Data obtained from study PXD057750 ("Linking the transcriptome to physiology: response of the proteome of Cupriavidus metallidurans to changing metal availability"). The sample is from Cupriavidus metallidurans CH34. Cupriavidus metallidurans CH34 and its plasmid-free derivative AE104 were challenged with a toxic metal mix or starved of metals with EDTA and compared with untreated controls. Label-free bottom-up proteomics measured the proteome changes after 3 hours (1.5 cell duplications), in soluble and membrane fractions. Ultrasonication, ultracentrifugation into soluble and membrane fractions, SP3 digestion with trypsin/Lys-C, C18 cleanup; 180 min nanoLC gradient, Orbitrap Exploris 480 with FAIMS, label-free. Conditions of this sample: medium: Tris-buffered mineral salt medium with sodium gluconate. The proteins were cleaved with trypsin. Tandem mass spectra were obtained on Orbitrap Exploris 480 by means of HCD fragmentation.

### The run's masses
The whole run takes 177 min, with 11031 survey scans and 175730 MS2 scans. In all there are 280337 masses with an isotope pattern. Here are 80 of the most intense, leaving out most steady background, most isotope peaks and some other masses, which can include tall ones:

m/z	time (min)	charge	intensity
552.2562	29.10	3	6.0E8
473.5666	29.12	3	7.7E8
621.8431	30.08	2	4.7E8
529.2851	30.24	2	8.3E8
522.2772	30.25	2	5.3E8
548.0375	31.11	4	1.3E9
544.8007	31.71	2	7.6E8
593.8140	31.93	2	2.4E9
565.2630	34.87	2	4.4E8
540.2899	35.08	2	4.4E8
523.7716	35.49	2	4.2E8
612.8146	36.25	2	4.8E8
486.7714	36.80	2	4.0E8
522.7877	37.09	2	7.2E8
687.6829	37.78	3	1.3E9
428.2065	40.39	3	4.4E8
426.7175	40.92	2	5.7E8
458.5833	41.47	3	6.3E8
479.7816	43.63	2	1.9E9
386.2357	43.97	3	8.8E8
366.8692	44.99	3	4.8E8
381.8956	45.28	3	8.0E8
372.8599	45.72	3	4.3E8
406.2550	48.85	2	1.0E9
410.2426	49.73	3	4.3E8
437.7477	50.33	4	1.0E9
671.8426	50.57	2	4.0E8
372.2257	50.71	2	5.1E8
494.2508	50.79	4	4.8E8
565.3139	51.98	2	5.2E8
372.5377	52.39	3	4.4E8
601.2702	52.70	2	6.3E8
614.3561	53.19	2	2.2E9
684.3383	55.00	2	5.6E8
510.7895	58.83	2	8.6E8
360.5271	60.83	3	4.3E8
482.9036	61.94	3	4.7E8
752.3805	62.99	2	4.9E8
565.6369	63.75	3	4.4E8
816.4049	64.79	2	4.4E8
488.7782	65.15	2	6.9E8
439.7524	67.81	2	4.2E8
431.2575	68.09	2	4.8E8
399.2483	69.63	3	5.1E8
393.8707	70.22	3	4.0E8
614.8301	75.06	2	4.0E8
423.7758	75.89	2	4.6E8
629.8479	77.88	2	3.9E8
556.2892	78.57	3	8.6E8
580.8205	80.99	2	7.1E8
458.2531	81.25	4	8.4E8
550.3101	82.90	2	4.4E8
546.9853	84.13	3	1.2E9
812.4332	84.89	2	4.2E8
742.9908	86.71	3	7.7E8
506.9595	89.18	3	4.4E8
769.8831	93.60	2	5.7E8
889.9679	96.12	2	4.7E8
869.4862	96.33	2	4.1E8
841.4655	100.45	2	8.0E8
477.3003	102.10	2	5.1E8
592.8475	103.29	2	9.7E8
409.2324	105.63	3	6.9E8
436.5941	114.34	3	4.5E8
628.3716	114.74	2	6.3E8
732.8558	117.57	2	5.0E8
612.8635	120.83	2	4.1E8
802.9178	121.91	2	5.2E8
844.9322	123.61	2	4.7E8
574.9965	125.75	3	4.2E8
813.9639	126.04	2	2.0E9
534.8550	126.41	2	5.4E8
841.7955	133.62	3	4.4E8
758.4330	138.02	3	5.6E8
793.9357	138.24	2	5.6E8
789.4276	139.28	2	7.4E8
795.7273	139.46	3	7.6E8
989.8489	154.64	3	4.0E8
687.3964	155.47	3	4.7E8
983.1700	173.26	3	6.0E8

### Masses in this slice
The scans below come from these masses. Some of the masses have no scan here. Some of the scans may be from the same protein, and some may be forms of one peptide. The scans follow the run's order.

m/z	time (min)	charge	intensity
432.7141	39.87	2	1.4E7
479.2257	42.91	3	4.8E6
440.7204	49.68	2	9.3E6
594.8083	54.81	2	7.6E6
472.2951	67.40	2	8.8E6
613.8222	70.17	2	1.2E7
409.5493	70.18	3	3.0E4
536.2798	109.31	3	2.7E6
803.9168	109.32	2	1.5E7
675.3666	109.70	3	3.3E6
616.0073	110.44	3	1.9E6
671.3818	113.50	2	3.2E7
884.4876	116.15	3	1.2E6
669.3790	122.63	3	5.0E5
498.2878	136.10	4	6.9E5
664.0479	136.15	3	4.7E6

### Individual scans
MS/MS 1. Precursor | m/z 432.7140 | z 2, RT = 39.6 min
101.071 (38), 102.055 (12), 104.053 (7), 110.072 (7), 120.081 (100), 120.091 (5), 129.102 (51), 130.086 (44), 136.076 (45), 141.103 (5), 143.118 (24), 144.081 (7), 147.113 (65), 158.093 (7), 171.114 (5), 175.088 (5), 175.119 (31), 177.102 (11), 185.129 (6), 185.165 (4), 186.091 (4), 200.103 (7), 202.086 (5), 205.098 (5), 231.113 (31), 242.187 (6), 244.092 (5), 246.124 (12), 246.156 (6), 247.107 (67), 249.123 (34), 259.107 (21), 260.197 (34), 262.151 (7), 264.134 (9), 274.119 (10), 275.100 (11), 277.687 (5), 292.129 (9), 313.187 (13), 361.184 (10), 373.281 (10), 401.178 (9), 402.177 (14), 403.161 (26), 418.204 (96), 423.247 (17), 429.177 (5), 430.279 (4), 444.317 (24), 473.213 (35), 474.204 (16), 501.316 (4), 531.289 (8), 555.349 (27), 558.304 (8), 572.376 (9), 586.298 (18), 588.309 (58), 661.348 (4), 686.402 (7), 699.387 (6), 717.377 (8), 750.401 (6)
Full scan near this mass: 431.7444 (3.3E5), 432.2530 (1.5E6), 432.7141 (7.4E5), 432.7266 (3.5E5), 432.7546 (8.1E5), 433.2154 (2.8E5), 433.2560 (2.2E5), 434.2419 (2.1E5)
Ions assigned: 175.119 is y1, 361.184 is y3, 418.204 is y4, 531.289 is y5, 588.309 is y6, 158.093 is y1-NH3, 401.178 is y4-NH3, 259.107 is b2-H2O, 102.055 is a1, 249.123 is a2, 244.092 is internal GGE, 120.081 is immonium F
Peptide call: EFGLGGER
Confidence: 0.90
Could also be: none close
Protein: Acetylornithine aminotransferase (argD, Q1LJE1)

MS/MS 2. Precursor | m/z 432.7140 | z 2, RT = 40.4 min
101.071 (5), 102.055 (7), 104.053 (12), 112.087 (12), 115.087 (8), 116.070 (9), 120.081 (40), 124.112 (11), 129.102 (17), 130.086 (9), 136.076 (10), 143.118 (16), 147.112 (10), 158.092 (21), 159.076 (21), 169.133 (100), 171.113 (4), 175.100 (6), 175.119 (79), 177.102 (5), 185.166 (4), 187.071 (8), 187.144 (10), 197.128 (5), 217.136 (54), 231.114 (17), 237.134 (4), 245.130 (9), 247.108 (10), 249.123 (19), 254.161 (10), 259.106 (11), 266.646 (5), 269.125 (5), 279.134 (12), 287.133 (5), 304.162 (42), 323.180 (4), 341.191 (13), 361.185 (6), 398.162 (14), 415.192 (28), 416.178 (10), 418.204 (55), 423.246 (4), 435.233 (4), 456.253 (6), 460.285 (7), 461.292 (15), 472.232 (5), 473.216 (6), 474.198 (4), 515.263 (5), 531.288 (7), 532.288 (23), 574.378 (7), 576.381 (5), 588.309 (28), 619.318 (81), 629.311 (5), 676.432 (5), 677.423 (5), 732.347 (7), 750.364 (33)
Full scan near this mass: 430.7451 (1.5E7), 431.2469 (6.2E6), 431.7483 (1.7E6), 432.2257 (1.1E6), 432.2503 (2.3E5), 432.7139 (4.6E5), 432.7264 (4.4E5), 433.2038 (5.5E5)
Same precursor as scan 1. Shared peaks include scan 1's y1, y3, y4, y5 and y6.
Ions assigned: 175.119 is y1, 304.162 is y2, 361.185 is y3, 418.204 is y4, 531.288 is y5, 588.309 is y6, 158.092 is y1-NH3, 287.133 is y2-NH3, 259.106 is b2-H2O, 102.055 is a1, 249.123 is a2, 112.087 is immonium R-NH3, 120.081 is immonium F
Peptide call: EFGLGGER
Confidence: 0.95
Could also be: none close
Protein: Acetylornithine aminotransferase (argD, Q1LJE1)

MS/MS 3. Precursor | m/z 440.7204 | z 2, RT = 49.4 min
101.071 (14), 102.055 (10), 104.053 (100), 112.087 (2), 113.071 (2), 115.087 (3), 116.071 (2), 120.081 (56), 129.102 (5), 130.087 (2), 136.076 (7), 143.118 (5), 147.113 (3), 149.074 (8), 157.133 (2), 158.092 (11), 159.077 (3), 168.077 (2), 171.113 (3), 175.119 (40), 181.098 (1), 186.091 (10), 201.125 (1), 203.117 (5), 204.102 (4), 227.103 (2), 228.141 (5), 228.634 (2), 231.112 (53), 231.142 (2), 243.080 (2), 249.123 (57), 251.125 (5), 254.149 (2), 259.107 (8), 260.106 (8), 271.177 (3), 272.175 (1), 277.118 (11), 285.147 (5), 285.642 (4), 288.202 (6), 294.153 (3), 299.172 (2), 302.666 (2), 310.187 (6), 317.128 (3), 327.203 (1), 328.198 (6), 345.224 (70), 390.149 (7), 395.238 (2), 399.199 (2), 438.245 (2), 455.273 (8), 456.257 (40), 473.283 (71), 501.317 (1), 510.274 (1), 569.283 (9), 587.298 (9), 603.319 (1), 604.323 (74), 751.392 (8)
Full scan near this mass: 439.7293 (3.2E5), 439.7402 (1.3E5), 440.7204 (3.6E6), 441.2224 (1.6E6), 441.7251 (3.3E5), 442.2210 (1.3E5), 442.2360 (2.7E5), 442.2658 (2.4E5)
Ions assigned: 175.119 is y1, 288.202 is y2, 345.224 is y3, 473.283 is y4, 604.323 is y5, 302.666 is y5^2, 751.392 is y6, 277.118 is b2, 158.092 is y1-NH3, 271.177 is y2-NH3, 328.198 is y3-NH3, 455.273 is y4-H2O, 456.257 is y4-NH3, 228.634 is y4-NH3^2, 587.298 is y5-NH3, 294.153 is y5-NH3^2, 259.107 is b2-H2O, 390.149 is b3-H2O, 102.055 is a1, 249.123 is a2, 143.118 is internal GL-CO, 171.113 is internal GL, 260.106 is internal MQ, 299.172 is internal QGL, 317.128 is internal MQG, 101.071 is immonium Q, 104.053 is immonium M, 112.087 is immonium R-NH3, 120.081 is immonium F
Peptide call: EFMQGLR
Confidence: 0.99
Could also be: none close
Protein: Acetylornithine aminotransferase (argD, Q1LJE1)

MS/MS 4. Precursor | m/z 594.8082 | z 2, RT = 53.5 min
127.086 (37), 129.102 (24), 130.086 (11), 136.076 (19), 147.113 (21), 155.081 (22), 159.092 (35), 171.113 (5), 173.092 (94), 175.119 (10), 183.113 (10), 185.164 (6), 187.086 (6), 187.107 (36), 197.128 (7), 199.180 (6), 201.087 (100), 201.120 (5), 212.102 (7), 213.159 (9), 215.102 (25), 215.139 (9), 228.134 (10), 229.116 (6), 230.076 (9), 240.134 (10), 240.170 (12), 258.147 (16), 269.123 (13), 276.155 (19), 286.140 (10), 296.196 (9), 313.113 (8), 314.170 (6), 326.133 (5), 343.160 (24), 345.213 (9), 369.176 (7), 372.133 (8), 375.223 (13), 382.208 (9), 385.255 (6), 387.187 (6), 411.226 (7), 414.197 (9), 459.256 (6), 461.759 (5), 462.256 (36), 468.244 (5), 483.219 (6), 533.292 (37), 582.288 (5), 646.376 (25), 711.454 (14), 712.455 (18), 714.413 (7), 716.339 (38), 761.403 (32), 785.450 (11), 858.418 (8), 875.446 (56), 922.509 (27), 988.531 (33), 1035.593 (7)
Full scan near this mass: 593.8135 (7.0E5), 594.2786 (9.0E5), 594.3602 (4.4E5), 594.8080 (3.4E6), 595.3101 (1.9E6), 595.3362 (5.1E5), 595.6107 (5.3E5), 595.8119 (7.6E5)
Ions assigned: 147.113 is y1, 276.155 is y2, 375.223 is y3, 462.256 is y4, 533.292 is y5, 646.376 is y6, 761.403 is y7, 875.446 is y8, 988.531 is y9, 201.087 is b2, 314.170 is b3, 129.102 is y1-H2O, 130.086 is y1-NH3, 258.147 is y2-H2O, 858.418 is y8-NH3, 173.092 is a2, 187.107 is internal SV, 228.134 is internal LN, 229.116 is internal DL, 230.076 is internal ND, 343.160 is internal LND, 387.187 is internal DLAS, 414.197 is internal NDLA
Peptide call: AELNDLASVEK
Confidence: 0.99
Could also be: none close
Protein: Acetylornithine aminotransferase (argD, Q1LJE1)
Probable second peptide in the scan: DVAWPC[Carbamidomethyl]NPTK (2+, m/z 594.28): 215.102 is b2, 286.140 is b3, 345.213 is y3, 459.256 is y4, 716.339 is y6

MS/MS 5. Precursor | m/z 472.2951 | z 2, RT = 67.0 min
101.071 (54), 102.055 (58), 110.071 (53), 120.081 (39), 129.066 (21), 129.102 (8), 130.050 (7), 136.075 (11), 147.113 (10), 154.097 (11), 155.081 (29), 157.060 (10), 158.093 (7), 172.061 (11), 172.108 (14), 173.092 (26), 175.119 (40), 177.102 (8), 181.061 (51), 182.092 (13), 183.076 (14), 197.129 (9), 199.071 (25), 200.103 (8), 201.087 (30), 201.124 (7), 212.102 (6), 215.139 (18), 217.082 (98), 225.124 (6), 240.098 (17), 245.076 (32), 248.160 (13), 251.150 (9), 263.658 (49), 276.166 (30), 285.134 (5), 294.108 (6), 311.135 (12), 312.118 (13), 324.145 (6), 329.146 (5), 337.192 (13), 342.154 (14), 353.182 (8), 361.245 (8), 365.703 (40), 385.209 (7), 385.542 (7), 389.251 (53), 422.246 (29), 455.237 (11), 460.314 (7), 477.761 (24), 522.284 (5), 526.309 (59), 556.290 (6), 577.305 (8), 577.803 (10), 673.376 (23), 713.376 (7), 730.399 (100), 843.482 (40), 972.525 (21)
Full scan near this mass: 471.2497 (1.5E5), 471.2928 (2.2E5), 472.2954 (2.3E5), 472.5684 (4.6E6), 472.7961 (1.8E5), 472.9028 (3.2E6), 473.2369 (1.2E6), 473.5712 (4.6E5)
Ions assigned: 147.113 is y1, 248.160 is y2, 361.245 is y3, 460.314 is y4, 129.102 is y1-H2O, 240.098 is b2-H2O, 353.182 is b3-H2O, 102.055 is a1, 101.071 is immonium Q
Peptide call: EQLLVLTK
Confidence: 0.90
Could also be: none close
Protein: Acetylornithine aminotransferase (argD, Q1LJE1)
Probable second peptide in the scan: DEQAELGFHLTR (3+, m/z 472.57): 175.119 is y1, 245.076 is b2, 276.166 is y2, 389.251 is y3, 526.309 is y4, 673.376 is y5, 730.399 is y6, 843.482 is y7, 972.525 is y8

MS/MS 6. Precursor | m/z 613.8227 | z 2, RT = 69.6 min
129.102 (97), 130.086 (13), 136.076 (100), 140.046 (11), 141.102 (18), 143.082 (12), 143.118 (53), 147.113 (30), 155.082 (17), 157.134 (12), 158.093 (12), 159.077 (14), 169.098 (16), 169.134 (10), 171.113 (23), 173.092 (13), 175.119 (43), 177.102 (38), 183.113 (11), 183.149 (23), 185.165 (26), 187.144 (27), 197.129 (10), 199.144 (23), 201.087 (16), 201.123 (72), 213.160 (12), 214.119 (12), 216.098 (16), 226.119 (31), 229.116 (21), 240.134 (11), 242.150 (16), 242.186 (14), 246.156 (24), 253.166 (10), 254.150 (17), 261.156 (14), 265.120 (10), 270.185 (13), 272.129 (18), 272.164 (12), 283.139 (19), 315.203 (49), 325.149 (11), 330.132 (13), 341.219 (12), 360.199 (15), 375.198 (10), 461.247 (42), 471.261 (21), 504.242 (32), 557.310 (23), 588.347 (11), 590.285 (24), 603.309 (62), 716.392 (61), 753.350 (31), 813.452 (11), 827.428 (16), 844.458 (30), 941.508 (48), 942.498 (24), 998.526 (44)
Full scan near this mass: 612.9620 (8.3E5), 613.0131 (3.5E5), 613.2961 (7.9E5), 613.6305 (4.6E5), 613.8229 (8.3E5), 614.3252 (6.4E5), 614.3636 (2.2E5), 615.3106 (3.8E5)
Ions assigned: 175.119 is y1, 246.156 is y2, 375.198 is y3, 504.242 is y4, 603.309 is y5, 716.392 is y6, 844.458 is y7, 941.508 is y8, 471.261 is y8^2, 998.526 is y9, 229.116 is b2, 158.093 is y1-NH3, 827.428 is y7-NH3, 201.123 is a2, 283.139 is internal GPQ, 330.132 is internal EEA, 341.219 is internal QLV
Peptide call: DIGPQLVEEAR
Confidence: 0.99
Could also be: none close
Protein: Acetylornithine aminotransferase (argD, Q1LJE1)

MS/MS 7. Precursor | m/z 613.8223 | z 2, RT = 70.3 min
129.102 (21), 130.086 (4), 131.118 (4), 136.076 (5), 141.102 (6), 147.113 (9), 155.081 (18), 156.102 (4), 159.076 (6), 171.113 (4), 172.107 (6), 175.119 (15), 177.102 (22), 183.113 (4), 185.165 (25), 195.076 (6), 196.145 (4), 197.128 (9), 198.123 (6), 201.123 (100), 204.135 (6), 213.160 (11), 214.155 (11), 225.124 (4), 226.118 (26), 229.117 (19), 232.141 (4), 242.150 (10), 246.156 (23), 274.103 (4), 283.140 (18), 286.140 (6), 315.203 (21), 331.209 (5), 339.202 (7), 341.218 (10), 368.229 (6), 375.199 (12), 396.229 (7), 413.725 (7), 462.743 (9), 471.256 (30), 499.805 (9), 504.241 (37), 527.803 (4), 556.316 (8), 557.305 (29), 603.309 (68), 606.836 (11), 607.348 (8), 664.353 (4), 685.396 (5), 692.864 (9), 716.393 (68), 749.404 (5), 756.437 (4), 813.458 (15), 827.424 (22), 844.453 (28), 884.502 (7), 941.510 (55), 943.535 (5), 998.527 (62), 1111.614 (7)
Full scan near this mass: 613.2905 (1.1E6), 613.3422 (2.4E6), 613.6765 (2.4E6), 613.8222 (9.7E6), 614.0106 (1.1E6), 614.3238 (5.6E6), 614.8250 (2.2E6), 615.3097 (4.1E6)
Same precursor as scan 6. Recurring here: that scan's y3, y4, y5, y6, y7, y8, y8^2 and y9.
Ions assigned: 175.119 is y1, 246.156 is y2, 375.199 is y3, 504.241 is y4, 603.309 is y5, 716.393 is y6, 844.453 is y7, 941.510 is y8, 471.256 is y8^2, 998.527 is y9, 1111.614 is y10, 229.117 is b2, 286.140 is b3, 827.424 is y7-NH3, 413.725 is y7-H2O^2, 462.743 is y8-NH3^2, 201.123 is a2, 155.081 is internal GP, 171.113 is internal IG, 198.123 is internal PQ-CO, 214.155 is internal QL-CO, 226.118 is internal PQ, 242.150 is internal QL, 283.140 is internal GPQ, 339.202 is internal PQL
Peptide call: DIGPQLVEEAR
Confidence: 0.99
Could also be: none close
Protein: Acetylornithine aminotransferase (argD, Q1LJE1)
Probable second peptide in the scan: VLQLGNTGLGAGAKPEVGR (3+, m/z 613.01): 213.160 is b2, 232.141 is y2, 331.209 is y3, 341.218 is b3, 557.305 is y5, 685.396 is y6, 756.437 is y7, 813.458 is y8

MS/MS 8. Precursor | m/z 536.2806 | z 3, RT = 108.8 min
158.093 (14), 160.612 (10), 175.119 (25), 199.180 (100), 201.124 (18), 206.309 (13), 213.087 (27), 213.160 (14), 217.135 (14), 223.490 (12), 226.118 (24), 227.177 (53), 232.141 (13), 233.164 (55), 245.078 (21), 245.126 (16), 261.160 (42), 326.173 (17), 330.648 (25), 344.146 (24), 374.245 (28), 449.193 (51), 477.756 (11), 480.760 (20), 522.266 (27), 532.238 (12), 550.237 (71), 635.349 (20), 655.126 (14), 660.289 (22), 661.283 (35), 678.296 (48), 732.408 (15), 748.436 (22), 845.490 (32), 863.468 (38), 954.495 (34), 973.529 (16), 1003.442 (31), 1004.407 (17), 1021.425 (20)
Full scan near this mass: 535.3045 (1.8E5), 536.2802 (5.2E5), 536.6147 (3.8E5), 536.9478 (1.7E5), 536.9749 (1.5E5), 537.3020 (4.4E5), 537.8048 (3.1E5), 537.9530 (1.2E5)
Ions assigned: 175.119 is y1, 232.141 is y2, 449.193 is y4, 550.237 is y5, 678.296 is y6, 1021.425 is y9, 227.177 is b2, 374.245 is b3, 158.093 is y1-NH3, 532.238 is y5-H2O, 660.289 is y6-H2O, 661.283 is y6-NH3, 330.648 is y6-H2O^2, 1003.442 is y9-H2O, 1004.407 is y9-NH3, 199.180 is a2, 213.160 is internal IV, 233.164 is internal LF-CO, 245.078 is internal DE, 261.160 is internal LF, 344.146 is internal VDE
Peptide call: LLFIVDEVQTGC[Carbamidomethyl]GR
Confidence: 0.99
Could also be: none close
Protein: Acetylornithine aminotransferase (argD, Q1LJE1)

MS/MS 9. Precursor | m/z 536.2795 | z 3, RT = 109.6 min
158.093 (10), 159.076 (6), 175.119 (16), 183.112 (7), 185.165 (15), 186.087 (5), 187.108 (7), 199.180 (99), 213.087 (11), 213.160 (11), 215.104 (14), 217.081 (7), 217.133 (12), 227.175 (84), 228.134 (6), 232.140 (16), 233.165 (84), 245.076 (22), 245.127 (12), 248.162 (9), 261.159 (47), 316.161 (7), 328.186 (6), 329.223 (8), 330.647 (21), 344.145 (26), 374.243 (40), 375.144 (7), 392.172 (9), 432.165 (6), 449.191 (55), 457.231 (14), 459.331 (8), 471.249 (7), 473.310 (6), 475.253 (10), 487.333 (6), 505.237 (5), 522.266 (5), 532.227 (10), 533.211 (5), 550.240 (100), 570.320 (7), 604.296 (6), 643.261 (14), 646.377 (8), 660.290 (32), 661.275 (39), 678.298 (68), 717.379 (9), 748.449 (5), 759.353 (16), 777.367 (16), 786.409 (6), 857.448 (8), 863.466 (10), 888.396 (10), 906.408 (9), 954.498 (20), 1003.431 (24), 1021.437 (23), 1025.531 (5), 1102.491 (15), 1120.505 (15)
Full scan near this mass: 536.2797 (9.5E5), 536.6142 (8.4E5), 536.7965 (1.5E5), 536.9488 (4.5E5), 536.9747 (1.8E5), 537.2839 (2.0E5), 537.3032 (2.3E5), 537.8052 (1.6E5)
The same precursor as scan 8. The peaks in common include scan 8's b2, b3, y1, y2, y4, y5, y6 and y9.
Ions assigned: 175.119 is y1, 232.140 is y2, 392.172 is y3, 449.191 is y4, 550.240 is y5, 678.298 is y6, 777.367 is y7, 906.408 is y8, 1021.437 is y9, 1120.505 is y10, 227.175 is b2, 374.243 is b3, 487.333 is b4, 158.093 is y1-NH3, 375.144 is y3-NH3, 432.165 is y4-NH3, 532.227 is y5-H2O, 533.211 is y5-NH3, 660.290 is y6-H2O, 661.275 is y6-NH3, 330.647 is y6-H2O^2, 759.353 is y7-H2O, 888.396 is y8-H2O, 1003.431 is y9-H2O, 1102.491 is y10-H2O, 199.180 is a2, 459.331 is a4, 159.076 is internal TG, 185.165 is internal IV-CO, 187.108 is internal VD-CO, 213.160 is internal IV, 215.104 is internal VD, 217.081 is internal DE-CO, 228.134 is internal VQ, 233.165 is internal LF-CO, 245.076 is internal DE, 261.159 is internal LF, 328.186 is internal IVD, 344.145 is internal VDE, 457.231 is internal IVDE, 473.310 is internal LFIV, 475.253 is internal FIVD
Peptide call: LLFIVDEVQTGC[Carbamidomethyl]GR
Confidence: 0.99
Could also be: none close
Protein: Acetylornithine aminotransferase (argD, Q1LJE1)

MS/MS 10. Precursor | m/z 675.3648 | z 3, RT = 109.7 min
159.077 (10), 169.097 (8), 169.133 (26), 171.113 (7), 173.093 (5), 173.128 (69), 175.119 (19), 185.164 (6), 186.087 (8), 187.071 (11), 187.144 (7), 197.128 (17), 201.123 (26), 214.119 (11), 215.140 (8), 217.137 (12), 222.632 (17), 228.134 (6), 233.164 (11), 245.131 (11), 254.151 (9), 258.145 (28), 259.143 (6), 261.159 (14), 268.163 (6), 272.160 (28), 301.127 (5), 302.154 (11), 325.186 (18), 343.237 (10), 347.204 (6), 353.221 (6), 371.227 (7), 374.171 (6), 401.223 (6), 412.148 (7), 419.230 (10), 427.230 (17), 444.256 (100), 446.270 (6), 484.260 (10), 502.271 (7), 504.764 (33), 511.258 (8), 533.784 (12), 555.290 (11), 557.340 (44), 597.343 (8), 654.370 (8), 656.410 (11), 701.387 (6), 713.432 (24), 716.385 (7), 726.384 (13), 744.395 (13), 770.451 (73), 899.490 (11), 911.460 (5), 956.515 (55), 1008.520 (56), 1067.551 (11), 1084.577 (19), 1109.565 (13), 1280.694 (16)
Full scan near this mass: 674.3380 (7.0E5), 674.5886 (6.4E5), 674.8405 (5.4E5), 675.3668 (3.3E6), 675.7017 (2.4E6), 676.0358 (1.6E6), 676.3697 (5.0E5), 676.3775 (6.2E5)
Ions assigned: 175.119 is y1, 347.204 is y3, 444.256 is y4, 222.632 is y4^2, 557.340 is y5, 656.410 is y6, 713.432 is y7, 770.451 is y8, 899.490 is y9, 956.515 is y10, 1084.577 is y11, 1280.694 is y13, 201.123 is b2, 258.145 is b3, 371.227 is b4, 502.271 is b5, 744.395 is b7, 259.143 is y2-NH3, 427.230 is y4-NH3, 214.119 is y4-NH3^2, 1067.551 is y11-NH3, 533.784 is y11-H2O^2, 353.221 is b4-H2O, 484.260 is b5-H2O, 597.343 is b6-H2O, 726.384 is b7-H2O, 173.128 is a2, 343.237 is a4, 169.097 is internal PA, 169.133 is internal PV-CO, 171.113 is internal GI, 173.093 is internal AT, 186.087 is internal QG, 187.071 is internal GE, 197.128 is internal PV, 217.137 is internal IM-CO, 228.134 is internal VQ, 245.131 is internal IM, 302.154 is internal GIM, 325.186 is internal PVQ, 374.171 is internal MLE, 401.223 is internal VGIM
Peptide call: TVGIMLEPVQGEGGVIPATR
Confidence: 0.99
Could also be: none close
Protein: Acetylornithine aminotransferase (argD, Q1LJE1)
Probable second peptide in the scan: SAIFIVATLTPGAEHAATVR (3+, m/z 675.71): 159.077 is b2, 272.160 is b3, 419.230 is b4, 446.270 is y4, 654.370 is y6, 1008.520 is y10, 1109.565 is y11

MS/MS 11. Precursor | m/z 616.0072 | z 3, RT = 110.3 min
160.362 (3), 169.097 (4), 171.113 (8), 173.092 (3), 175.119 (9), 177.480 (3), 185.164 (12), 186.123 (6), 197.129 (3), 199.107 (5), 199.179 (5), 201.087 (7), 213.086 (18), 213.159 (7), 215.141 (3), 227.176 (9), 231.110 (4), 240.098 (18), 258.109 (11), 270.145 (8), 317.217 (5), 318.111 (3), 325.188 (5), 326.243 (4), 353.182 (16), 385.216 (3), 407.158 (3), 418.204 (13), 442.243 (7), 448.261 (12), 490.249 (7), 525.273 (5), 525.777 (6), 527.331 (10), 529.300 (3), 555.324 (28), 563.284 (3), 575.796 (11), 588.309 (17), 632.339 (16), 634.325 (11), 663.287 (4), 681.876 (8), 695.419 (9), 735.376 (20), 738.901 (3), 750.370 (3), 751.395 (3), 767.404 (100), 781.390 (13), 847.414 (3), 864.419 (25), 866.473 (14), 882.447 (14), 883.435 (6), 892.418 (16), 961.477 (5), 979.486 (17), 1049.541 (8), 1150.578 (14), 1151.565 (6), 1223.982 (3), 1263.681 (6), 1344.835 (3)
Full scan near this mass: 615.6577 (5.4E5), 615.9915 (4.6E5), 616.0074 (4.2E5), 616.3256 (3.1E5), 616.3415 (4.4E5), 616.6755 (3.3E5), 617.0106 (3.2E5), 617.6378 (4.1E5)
Compared with scan 5, this peptide measures about 902.42 Da heavier. Moved by the same mass: scan 5's y1 to 1049.541 (y9 here), y2 to 1150.578 (y10 here), y3 to 1263.681 (y11 here).
Ions assigned: 175.119 is y1, 418.204 is y4, 588.309 is y6, 735.376 is y7, 864.419 is y8, 1049.541 is y9, 525.273 is y9^2, 1150.578 is y10, 575.796 is y10^2, 1263.681 is y11, 632.339 is y11^2, 681.876 is y12^2, 258.109 is b2, 240.098 is b2-H2O, 353.182 is b3-H2O, 326.243 is internal LLV, 529.300 is internal LTK[Carbamidomethyl]E, 563.284 is internal TK[Carbamidomethyl]EF
Peptide call: EQLLVLTK[Carbamidomethyl]EFGLGGER
Confidence: 0.90
Could also be: none close
Protein: Acetylornithine aminotransferase (argD, Q1LJE1)

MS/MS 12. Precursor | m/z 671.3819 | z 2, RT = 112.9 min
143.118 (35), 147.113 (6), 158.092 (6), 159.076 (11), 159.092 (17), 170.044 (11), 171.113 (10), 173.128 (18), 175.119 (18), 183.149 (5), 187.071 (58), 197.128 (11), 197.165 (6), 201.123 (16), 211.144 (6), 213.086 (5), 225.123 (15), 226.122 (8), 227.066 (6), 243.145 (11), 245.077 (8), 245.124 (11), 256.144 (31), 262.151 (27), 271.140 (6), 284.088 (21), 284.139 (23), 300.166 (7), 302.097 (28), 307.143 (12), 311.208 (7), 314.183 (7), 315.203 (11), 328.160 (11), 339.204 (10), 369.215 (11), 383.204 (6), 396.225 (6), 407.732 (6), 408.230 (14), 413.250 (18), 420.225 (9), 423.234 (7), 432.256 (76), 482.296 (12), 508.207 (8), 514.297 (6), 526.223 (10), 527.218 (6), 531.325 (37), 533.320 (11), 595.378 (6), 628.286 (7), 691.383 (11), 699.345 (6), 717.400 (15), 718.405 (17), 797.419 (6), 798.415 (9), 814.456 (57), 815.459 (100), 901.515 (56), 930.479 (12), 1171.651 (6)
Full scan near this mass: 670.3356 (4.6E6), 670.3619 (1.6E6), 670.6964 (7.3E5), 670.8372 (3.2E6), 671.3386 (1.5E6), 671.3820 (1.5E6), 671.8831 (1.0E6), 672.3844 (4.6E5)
Ions assigned: 147.113 is y1, 307.143 is y2, 420.225 is y3, 533.320 is y4, 691.383 is y6, 901.515 is y8, 1171.651 is y12, 171.113 is b2, 423.234 is b6-H2O, 143.118 is a2
Peptide call: GIGGGVPLSALLC[Carbamidomethyl]K
Confidence: 0.99
Could also be: none close
Protein: Acetylornithine aminotransferase (argD, Q1LJE1)

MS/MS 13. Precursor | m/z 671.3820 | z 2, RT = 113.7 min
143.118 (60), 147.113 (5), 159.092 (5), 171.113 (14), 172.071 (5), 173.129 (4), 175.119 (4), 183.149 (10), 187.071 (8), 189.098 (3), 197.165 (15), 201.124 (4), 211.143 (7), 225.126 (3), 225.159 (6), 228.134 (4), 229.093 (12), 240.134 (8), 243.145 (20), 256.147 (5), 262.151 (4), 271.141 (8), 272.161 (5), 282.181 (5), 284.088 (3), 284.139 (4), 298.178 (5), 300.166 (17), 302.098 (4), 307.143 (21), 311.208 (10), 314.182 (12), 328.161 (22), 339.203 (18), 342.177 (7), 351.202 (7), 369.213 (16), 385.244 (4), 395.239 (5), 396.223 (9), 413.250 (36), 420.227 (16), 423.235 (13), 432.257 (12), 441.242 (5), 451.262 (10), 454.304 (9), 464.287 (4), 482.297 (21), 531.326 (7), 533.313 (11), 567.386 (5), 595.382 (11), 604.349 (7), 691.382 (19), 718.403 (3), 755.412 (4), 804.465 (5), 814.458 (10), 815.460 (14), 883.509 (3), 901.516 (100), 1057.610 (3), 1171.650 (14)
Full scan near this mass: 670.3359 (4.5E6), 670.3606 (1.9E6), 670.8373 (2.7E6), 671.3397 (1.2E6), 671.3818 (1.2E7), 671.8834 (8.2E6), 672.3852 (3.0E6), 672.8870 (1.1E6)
Same precursor as scan 12. The peaks in common include scan 12's b2, y1, y2, y3, y4, y6, y8 and y12.
Ions assigned: 147.113 is y1, 307.143 is y2, 420.227 is y3, 533.313 is y4, 604.349 is y5, 691.382 is y6, 804.465 is y7, 901.516 is y8, 451.262 is y8^2, 1057.610 is y10, 1171.650 is y12, 171.113 is b2, 228.134 is b3, 342.177 is b5, 441.242 is b6, 883.509 is y8-H2O, 423.235 is b6-H2O, 143.118 is a2, 314.182 is a5, 413.250 is a6, 172.071 is internal GGG, 173.129 is internal LS-CO, 183.149 is internal PL-CO, 201.124 is internal LS, 211.143 is internal PL, 271.141 is internal GGGV, 272.161 is internal LSA, 298.178 is internal PLS, 369.213 is internal PLSA, 385.244 is internal LSAL, 482.297 is internal PLSAL, 595.382 is internal PLSALL
Peptide call: GIGGGVPLSALLC[Carbamidomethyl]K
Confidence: 0.99
Could also be: none close
Protein: Acetylornithine aminotransferase (argD, Q1LJE1)

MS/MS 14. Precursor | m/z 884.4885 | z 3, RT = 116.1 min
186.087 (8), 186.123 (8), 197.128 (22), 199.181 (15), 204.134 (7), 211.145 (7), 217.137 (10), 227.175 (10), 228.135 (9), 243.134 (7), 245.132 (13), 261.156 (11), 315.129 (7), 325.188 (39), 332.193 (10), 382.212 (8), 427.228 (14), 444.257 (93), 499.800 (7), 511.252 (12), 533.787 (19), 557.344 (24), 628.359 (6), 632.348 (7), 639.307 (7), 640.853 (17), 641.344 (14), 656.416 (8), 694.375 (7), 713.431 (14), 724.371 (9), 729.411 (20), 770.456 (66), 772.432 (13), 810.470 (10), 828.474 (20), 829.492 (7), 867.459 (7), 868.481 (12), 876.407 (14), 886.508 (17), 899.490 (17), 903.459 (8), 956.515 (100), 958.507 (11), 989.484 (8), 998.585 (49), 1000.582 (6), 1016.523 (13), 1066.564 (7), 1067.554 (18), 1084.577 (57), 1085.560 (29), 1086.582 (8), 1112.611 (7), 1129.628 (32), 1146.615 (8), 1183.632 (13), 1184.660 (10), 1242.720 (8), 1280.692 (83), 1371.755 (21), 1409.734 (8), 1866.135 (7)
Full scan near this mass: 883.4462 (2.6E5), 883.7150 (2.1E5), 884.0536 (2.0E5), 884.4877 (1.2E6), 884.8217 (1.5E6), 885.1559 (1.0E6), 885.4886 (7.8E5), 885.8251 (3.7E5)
Relative to scan 10, this peptide measures about 627.37 Da heavier. Shared peaks include scan 10's y5, y6, y7, y8, y9, y10, y11 and y13. Moved by the same mass: scan 10's b4 to 998.585 (b9 here), b5 to 1129.628 (b10 here), b7 to 1371.755 (b12 here).
Ions assigned: 444.257 is y4, 557.344 is y5, 656.416 is y6, 713.431 is y7, 770.456 is y8, 899.490 is y9, 956.515 is y10, 1084.577 is y11, 1183.632 is y12, 1280.692 is y13, 640.853 is y13^2, 1409.734 is y14, 227.175 is b2, 628.359 is b5, 729.411 is b6, 828.474 is b7, 998.585 is b9, 499.800 is b9^2, 1129.628 is b10, 1242.720 is b11, 1371.755 is b12, 427.228 is y4-NH3, 1066.564 is y11-H2O, 1067.554 is y11-NH3, 533.787 is y11-H2O^2, 632.348 is y13-NH3^2, 810.470 is b7-H2O, 868.481 is b8-NH3, 1112.611 is b10-NH3, 199.181 is a2, 186.087 is internal QG, 197.128 is internal PV, 211.145 is internal IP, 217.137 is internal IM-CO, 228.135 is internal VQ, 243.134 is internal LE, 245.132 is internal IM, 315.129 is internal QGE, 325.188 is internal PVQ, 511.252 is internal PVQGE
Peptide call: LITDK[Carbamidomethyl]TVGIMLEPVQGEGGVIPATR
Confidence: 0.70
Could also be: none close
Protein: Acetylornithine aminotransferase (argD, Q1LJE1), if the peptide is right

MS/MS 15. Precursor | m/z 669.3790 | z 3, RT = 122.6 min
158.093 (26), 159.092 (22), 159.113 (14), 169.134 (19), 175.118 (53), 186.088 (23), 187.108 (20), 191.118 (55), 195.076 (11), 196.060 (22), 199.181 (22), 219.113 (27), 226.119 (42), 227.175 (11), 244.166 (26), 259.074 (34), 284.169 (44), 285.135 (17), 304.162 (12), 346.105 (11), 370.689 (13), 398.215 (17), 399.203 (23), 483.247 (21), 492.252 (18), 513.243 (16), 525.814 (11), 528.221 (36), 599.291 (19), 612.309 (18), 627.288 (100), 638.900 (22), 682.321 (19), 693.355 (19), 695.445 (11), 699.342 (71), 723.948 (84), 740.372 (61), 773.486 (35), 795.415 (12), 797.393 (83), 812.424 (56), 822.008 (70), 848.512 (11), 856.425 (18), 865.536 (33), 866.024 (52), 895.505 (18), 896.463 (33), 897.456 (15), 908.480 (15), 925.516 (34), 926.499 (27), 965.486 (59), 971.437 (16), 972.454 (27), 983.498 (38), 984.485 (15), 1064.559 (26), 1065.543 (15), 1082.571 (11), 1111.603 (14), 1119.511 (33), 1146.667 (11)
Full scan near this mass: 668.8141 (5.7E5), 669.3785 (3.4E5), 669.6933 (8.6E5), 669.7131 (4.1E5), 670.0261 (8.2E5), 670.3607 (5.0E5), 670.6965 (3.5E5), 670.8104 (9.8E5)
Ions assigned: 175.118 is y1, 865.536 is y7, 525.814 is y9^2, 638.900 is y11^2, 695.445 is y12^2, 723.948 is y13^2, 773.486 is y14^2, 822.008 is y15^2, 158.093 is y1-NH3, 848.512 is y7-NH3, 1146.667 is y10-NH3, 259.074 is b2-H2O, 346.105 is b3-H2O
Peptide call: EM[Oxidation]SPVGLLLNAPRPNLLR
Confidence: 0.90
Could also be: none close
Protein: Acetylornithine aminotransferase (argD, Q1LJE1)
Probable second peptide in the scan: HFDQVIGVSVLLSVDNHK (3+, m/z 669.69): 285.135 is b2, 398.215 is y3, 513.243 is y4, 528.221 is b4, 612.309 is y5, 627.288 is b5, 699.342 is y6, 740.372 is b6, 797.393 is b7, 812.424 is y7, 896.463 is b8, 925.516 is y8, 983.498 is b9, 1082.571 is b10

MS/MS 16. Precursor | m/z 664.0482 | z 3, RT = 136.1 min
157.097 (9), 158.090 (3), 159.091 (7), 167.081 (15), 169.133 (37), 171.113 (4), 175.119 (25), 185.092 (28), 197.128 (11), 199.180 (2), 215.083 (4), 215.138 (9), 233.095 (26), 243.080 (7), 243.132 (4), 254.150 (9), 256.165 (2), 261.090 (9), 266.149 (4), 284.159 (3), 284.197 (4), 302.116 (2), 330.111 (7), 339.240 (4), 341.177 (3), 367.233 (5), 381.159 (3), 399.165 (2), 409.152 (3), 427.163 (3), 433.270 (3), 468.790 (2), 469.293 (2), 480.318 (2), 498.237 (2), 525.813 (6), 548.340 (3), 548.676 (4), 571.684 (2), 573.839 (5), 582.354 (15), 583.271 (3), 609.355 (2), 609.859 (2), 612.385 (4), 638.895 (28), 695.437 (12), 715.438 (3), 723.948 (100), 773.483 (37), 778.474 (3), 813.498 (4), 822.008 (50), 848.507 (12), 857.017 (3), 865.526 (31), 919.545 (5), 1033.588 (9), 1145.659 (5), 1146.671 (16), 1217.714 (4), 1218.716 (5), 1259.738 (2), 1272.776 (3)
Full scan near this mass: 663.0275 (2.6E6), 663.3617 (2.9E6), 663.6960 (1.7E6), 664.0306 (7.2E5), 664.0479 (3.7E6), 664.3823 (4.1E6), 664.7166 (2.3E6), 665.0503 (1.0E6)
Compared with scan 15, the neutral mass is about 15.99 Da lighter. Recurring here: scan 15's y1, y9^2, y11^2, y12^2, y13^2, y14^2 and y15^2.
Ions assigned: 175.119 is y1, 612.385 is y5, 433.270 is y7^2, 468.790 is y8^2, 525.813 is y9^2, 582.354 is y10^2, 638.895 is y11^2, 695.437 is y12^2, 723.948 is y13^2, 773.483 is y14^2, 822.008 is y15^2, 548.340 is y15^3, 261.090 is b2, 158.090 is y1-NH3, 848.507 is y7-NH3, 919.545 is y8-NH3, 1033.588 is y9-NH3, 1146.671 is y10-NH3, 573.839 is y10-NH3^2, 715.438 is y13-NH3^2, 813.498 is y15-NH3^2, 857.017 is y16-NH3^2, 243.080 is b2-H2O, 330.111 is b3-H2O, 427.163 is b4-H2O, 233.095 is a2, 157.097 is internal VG, 167.081 is internal SP-H2O, 169.133 is internal PV-CO, 171.113 is internal GL, 185.092 is internal SP, 197.128 is internal PV, 254.150 is internal PVG, 266.149 is internal SPV-H2O, 284.159 is internal SPV, 284.197 is internal GLL, 367.233 is internal PVGL, 480.318 is internal PVGLL, 469.293 is y8^2 iso1, 548.676 is y15^3 iso1
Peptide call: EMSPVGLLLNAPRPNLLR
Confidence: 0.99
Could also be: none close
Protein: Acetylornithine aminotransferase (argD, Q1LJE1)

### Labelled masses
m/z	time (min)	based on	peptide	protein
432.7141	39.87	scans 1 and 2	EFGLGGER	argD
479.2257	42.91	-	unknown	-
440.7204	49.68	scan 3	EFMQGLR	argD
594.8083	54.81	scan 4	AELNDLASVEK	argD
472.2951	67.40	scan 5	EQLLVLTK	argD
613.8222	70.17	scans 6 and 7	DIGPQLVEEAR	argD
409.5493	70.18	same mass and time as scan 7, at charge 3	DIGPQLVEEAR	argD
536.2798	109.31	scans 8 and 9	LLFIVDEVQTGC[Carbamidomethyl]GR	argD
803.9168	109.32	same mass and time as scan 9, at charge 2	LLFIVDEVQTGC[Carbamidomethyl]GR	argD
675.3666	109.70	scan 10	TVGIMLEPVQGEGGVIPATR	argD
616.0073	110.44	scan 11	EQLLVLTK[Carbamidomethyl]EFGLGGER	argD
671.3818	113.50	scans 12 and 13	GIGGGVPLSALLC[Carbamidomethyl]K	argD
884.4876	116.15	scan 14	LITDK[Carbamidomethyl]TVGIMLEPVQGEGGVIPATR (uncertain)	argD, if the peptide is right
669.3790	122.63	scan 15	EM[Oxidation]SPVGLLLNAPRPNLLR	argD
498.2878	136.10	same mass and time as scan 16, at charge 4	EMSPVGLLLNAPRPNLLR	argD
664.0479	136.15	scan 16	EMSPVGLLLNAPRPNLLR	argD

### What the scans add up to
- Scans 1, 2, 3, 4, 5, 6, 7, 8, 9, 10, 11, 12, 13, 15 and 16: 10 peptides of Acetylornithine aminotransferase (argD, Q1LJE1). These scans cover residues 164-174, 180-206, 214-227, 249-262, 312-327 and 340-368 of its 395 residues. Scan 14 may belong here too.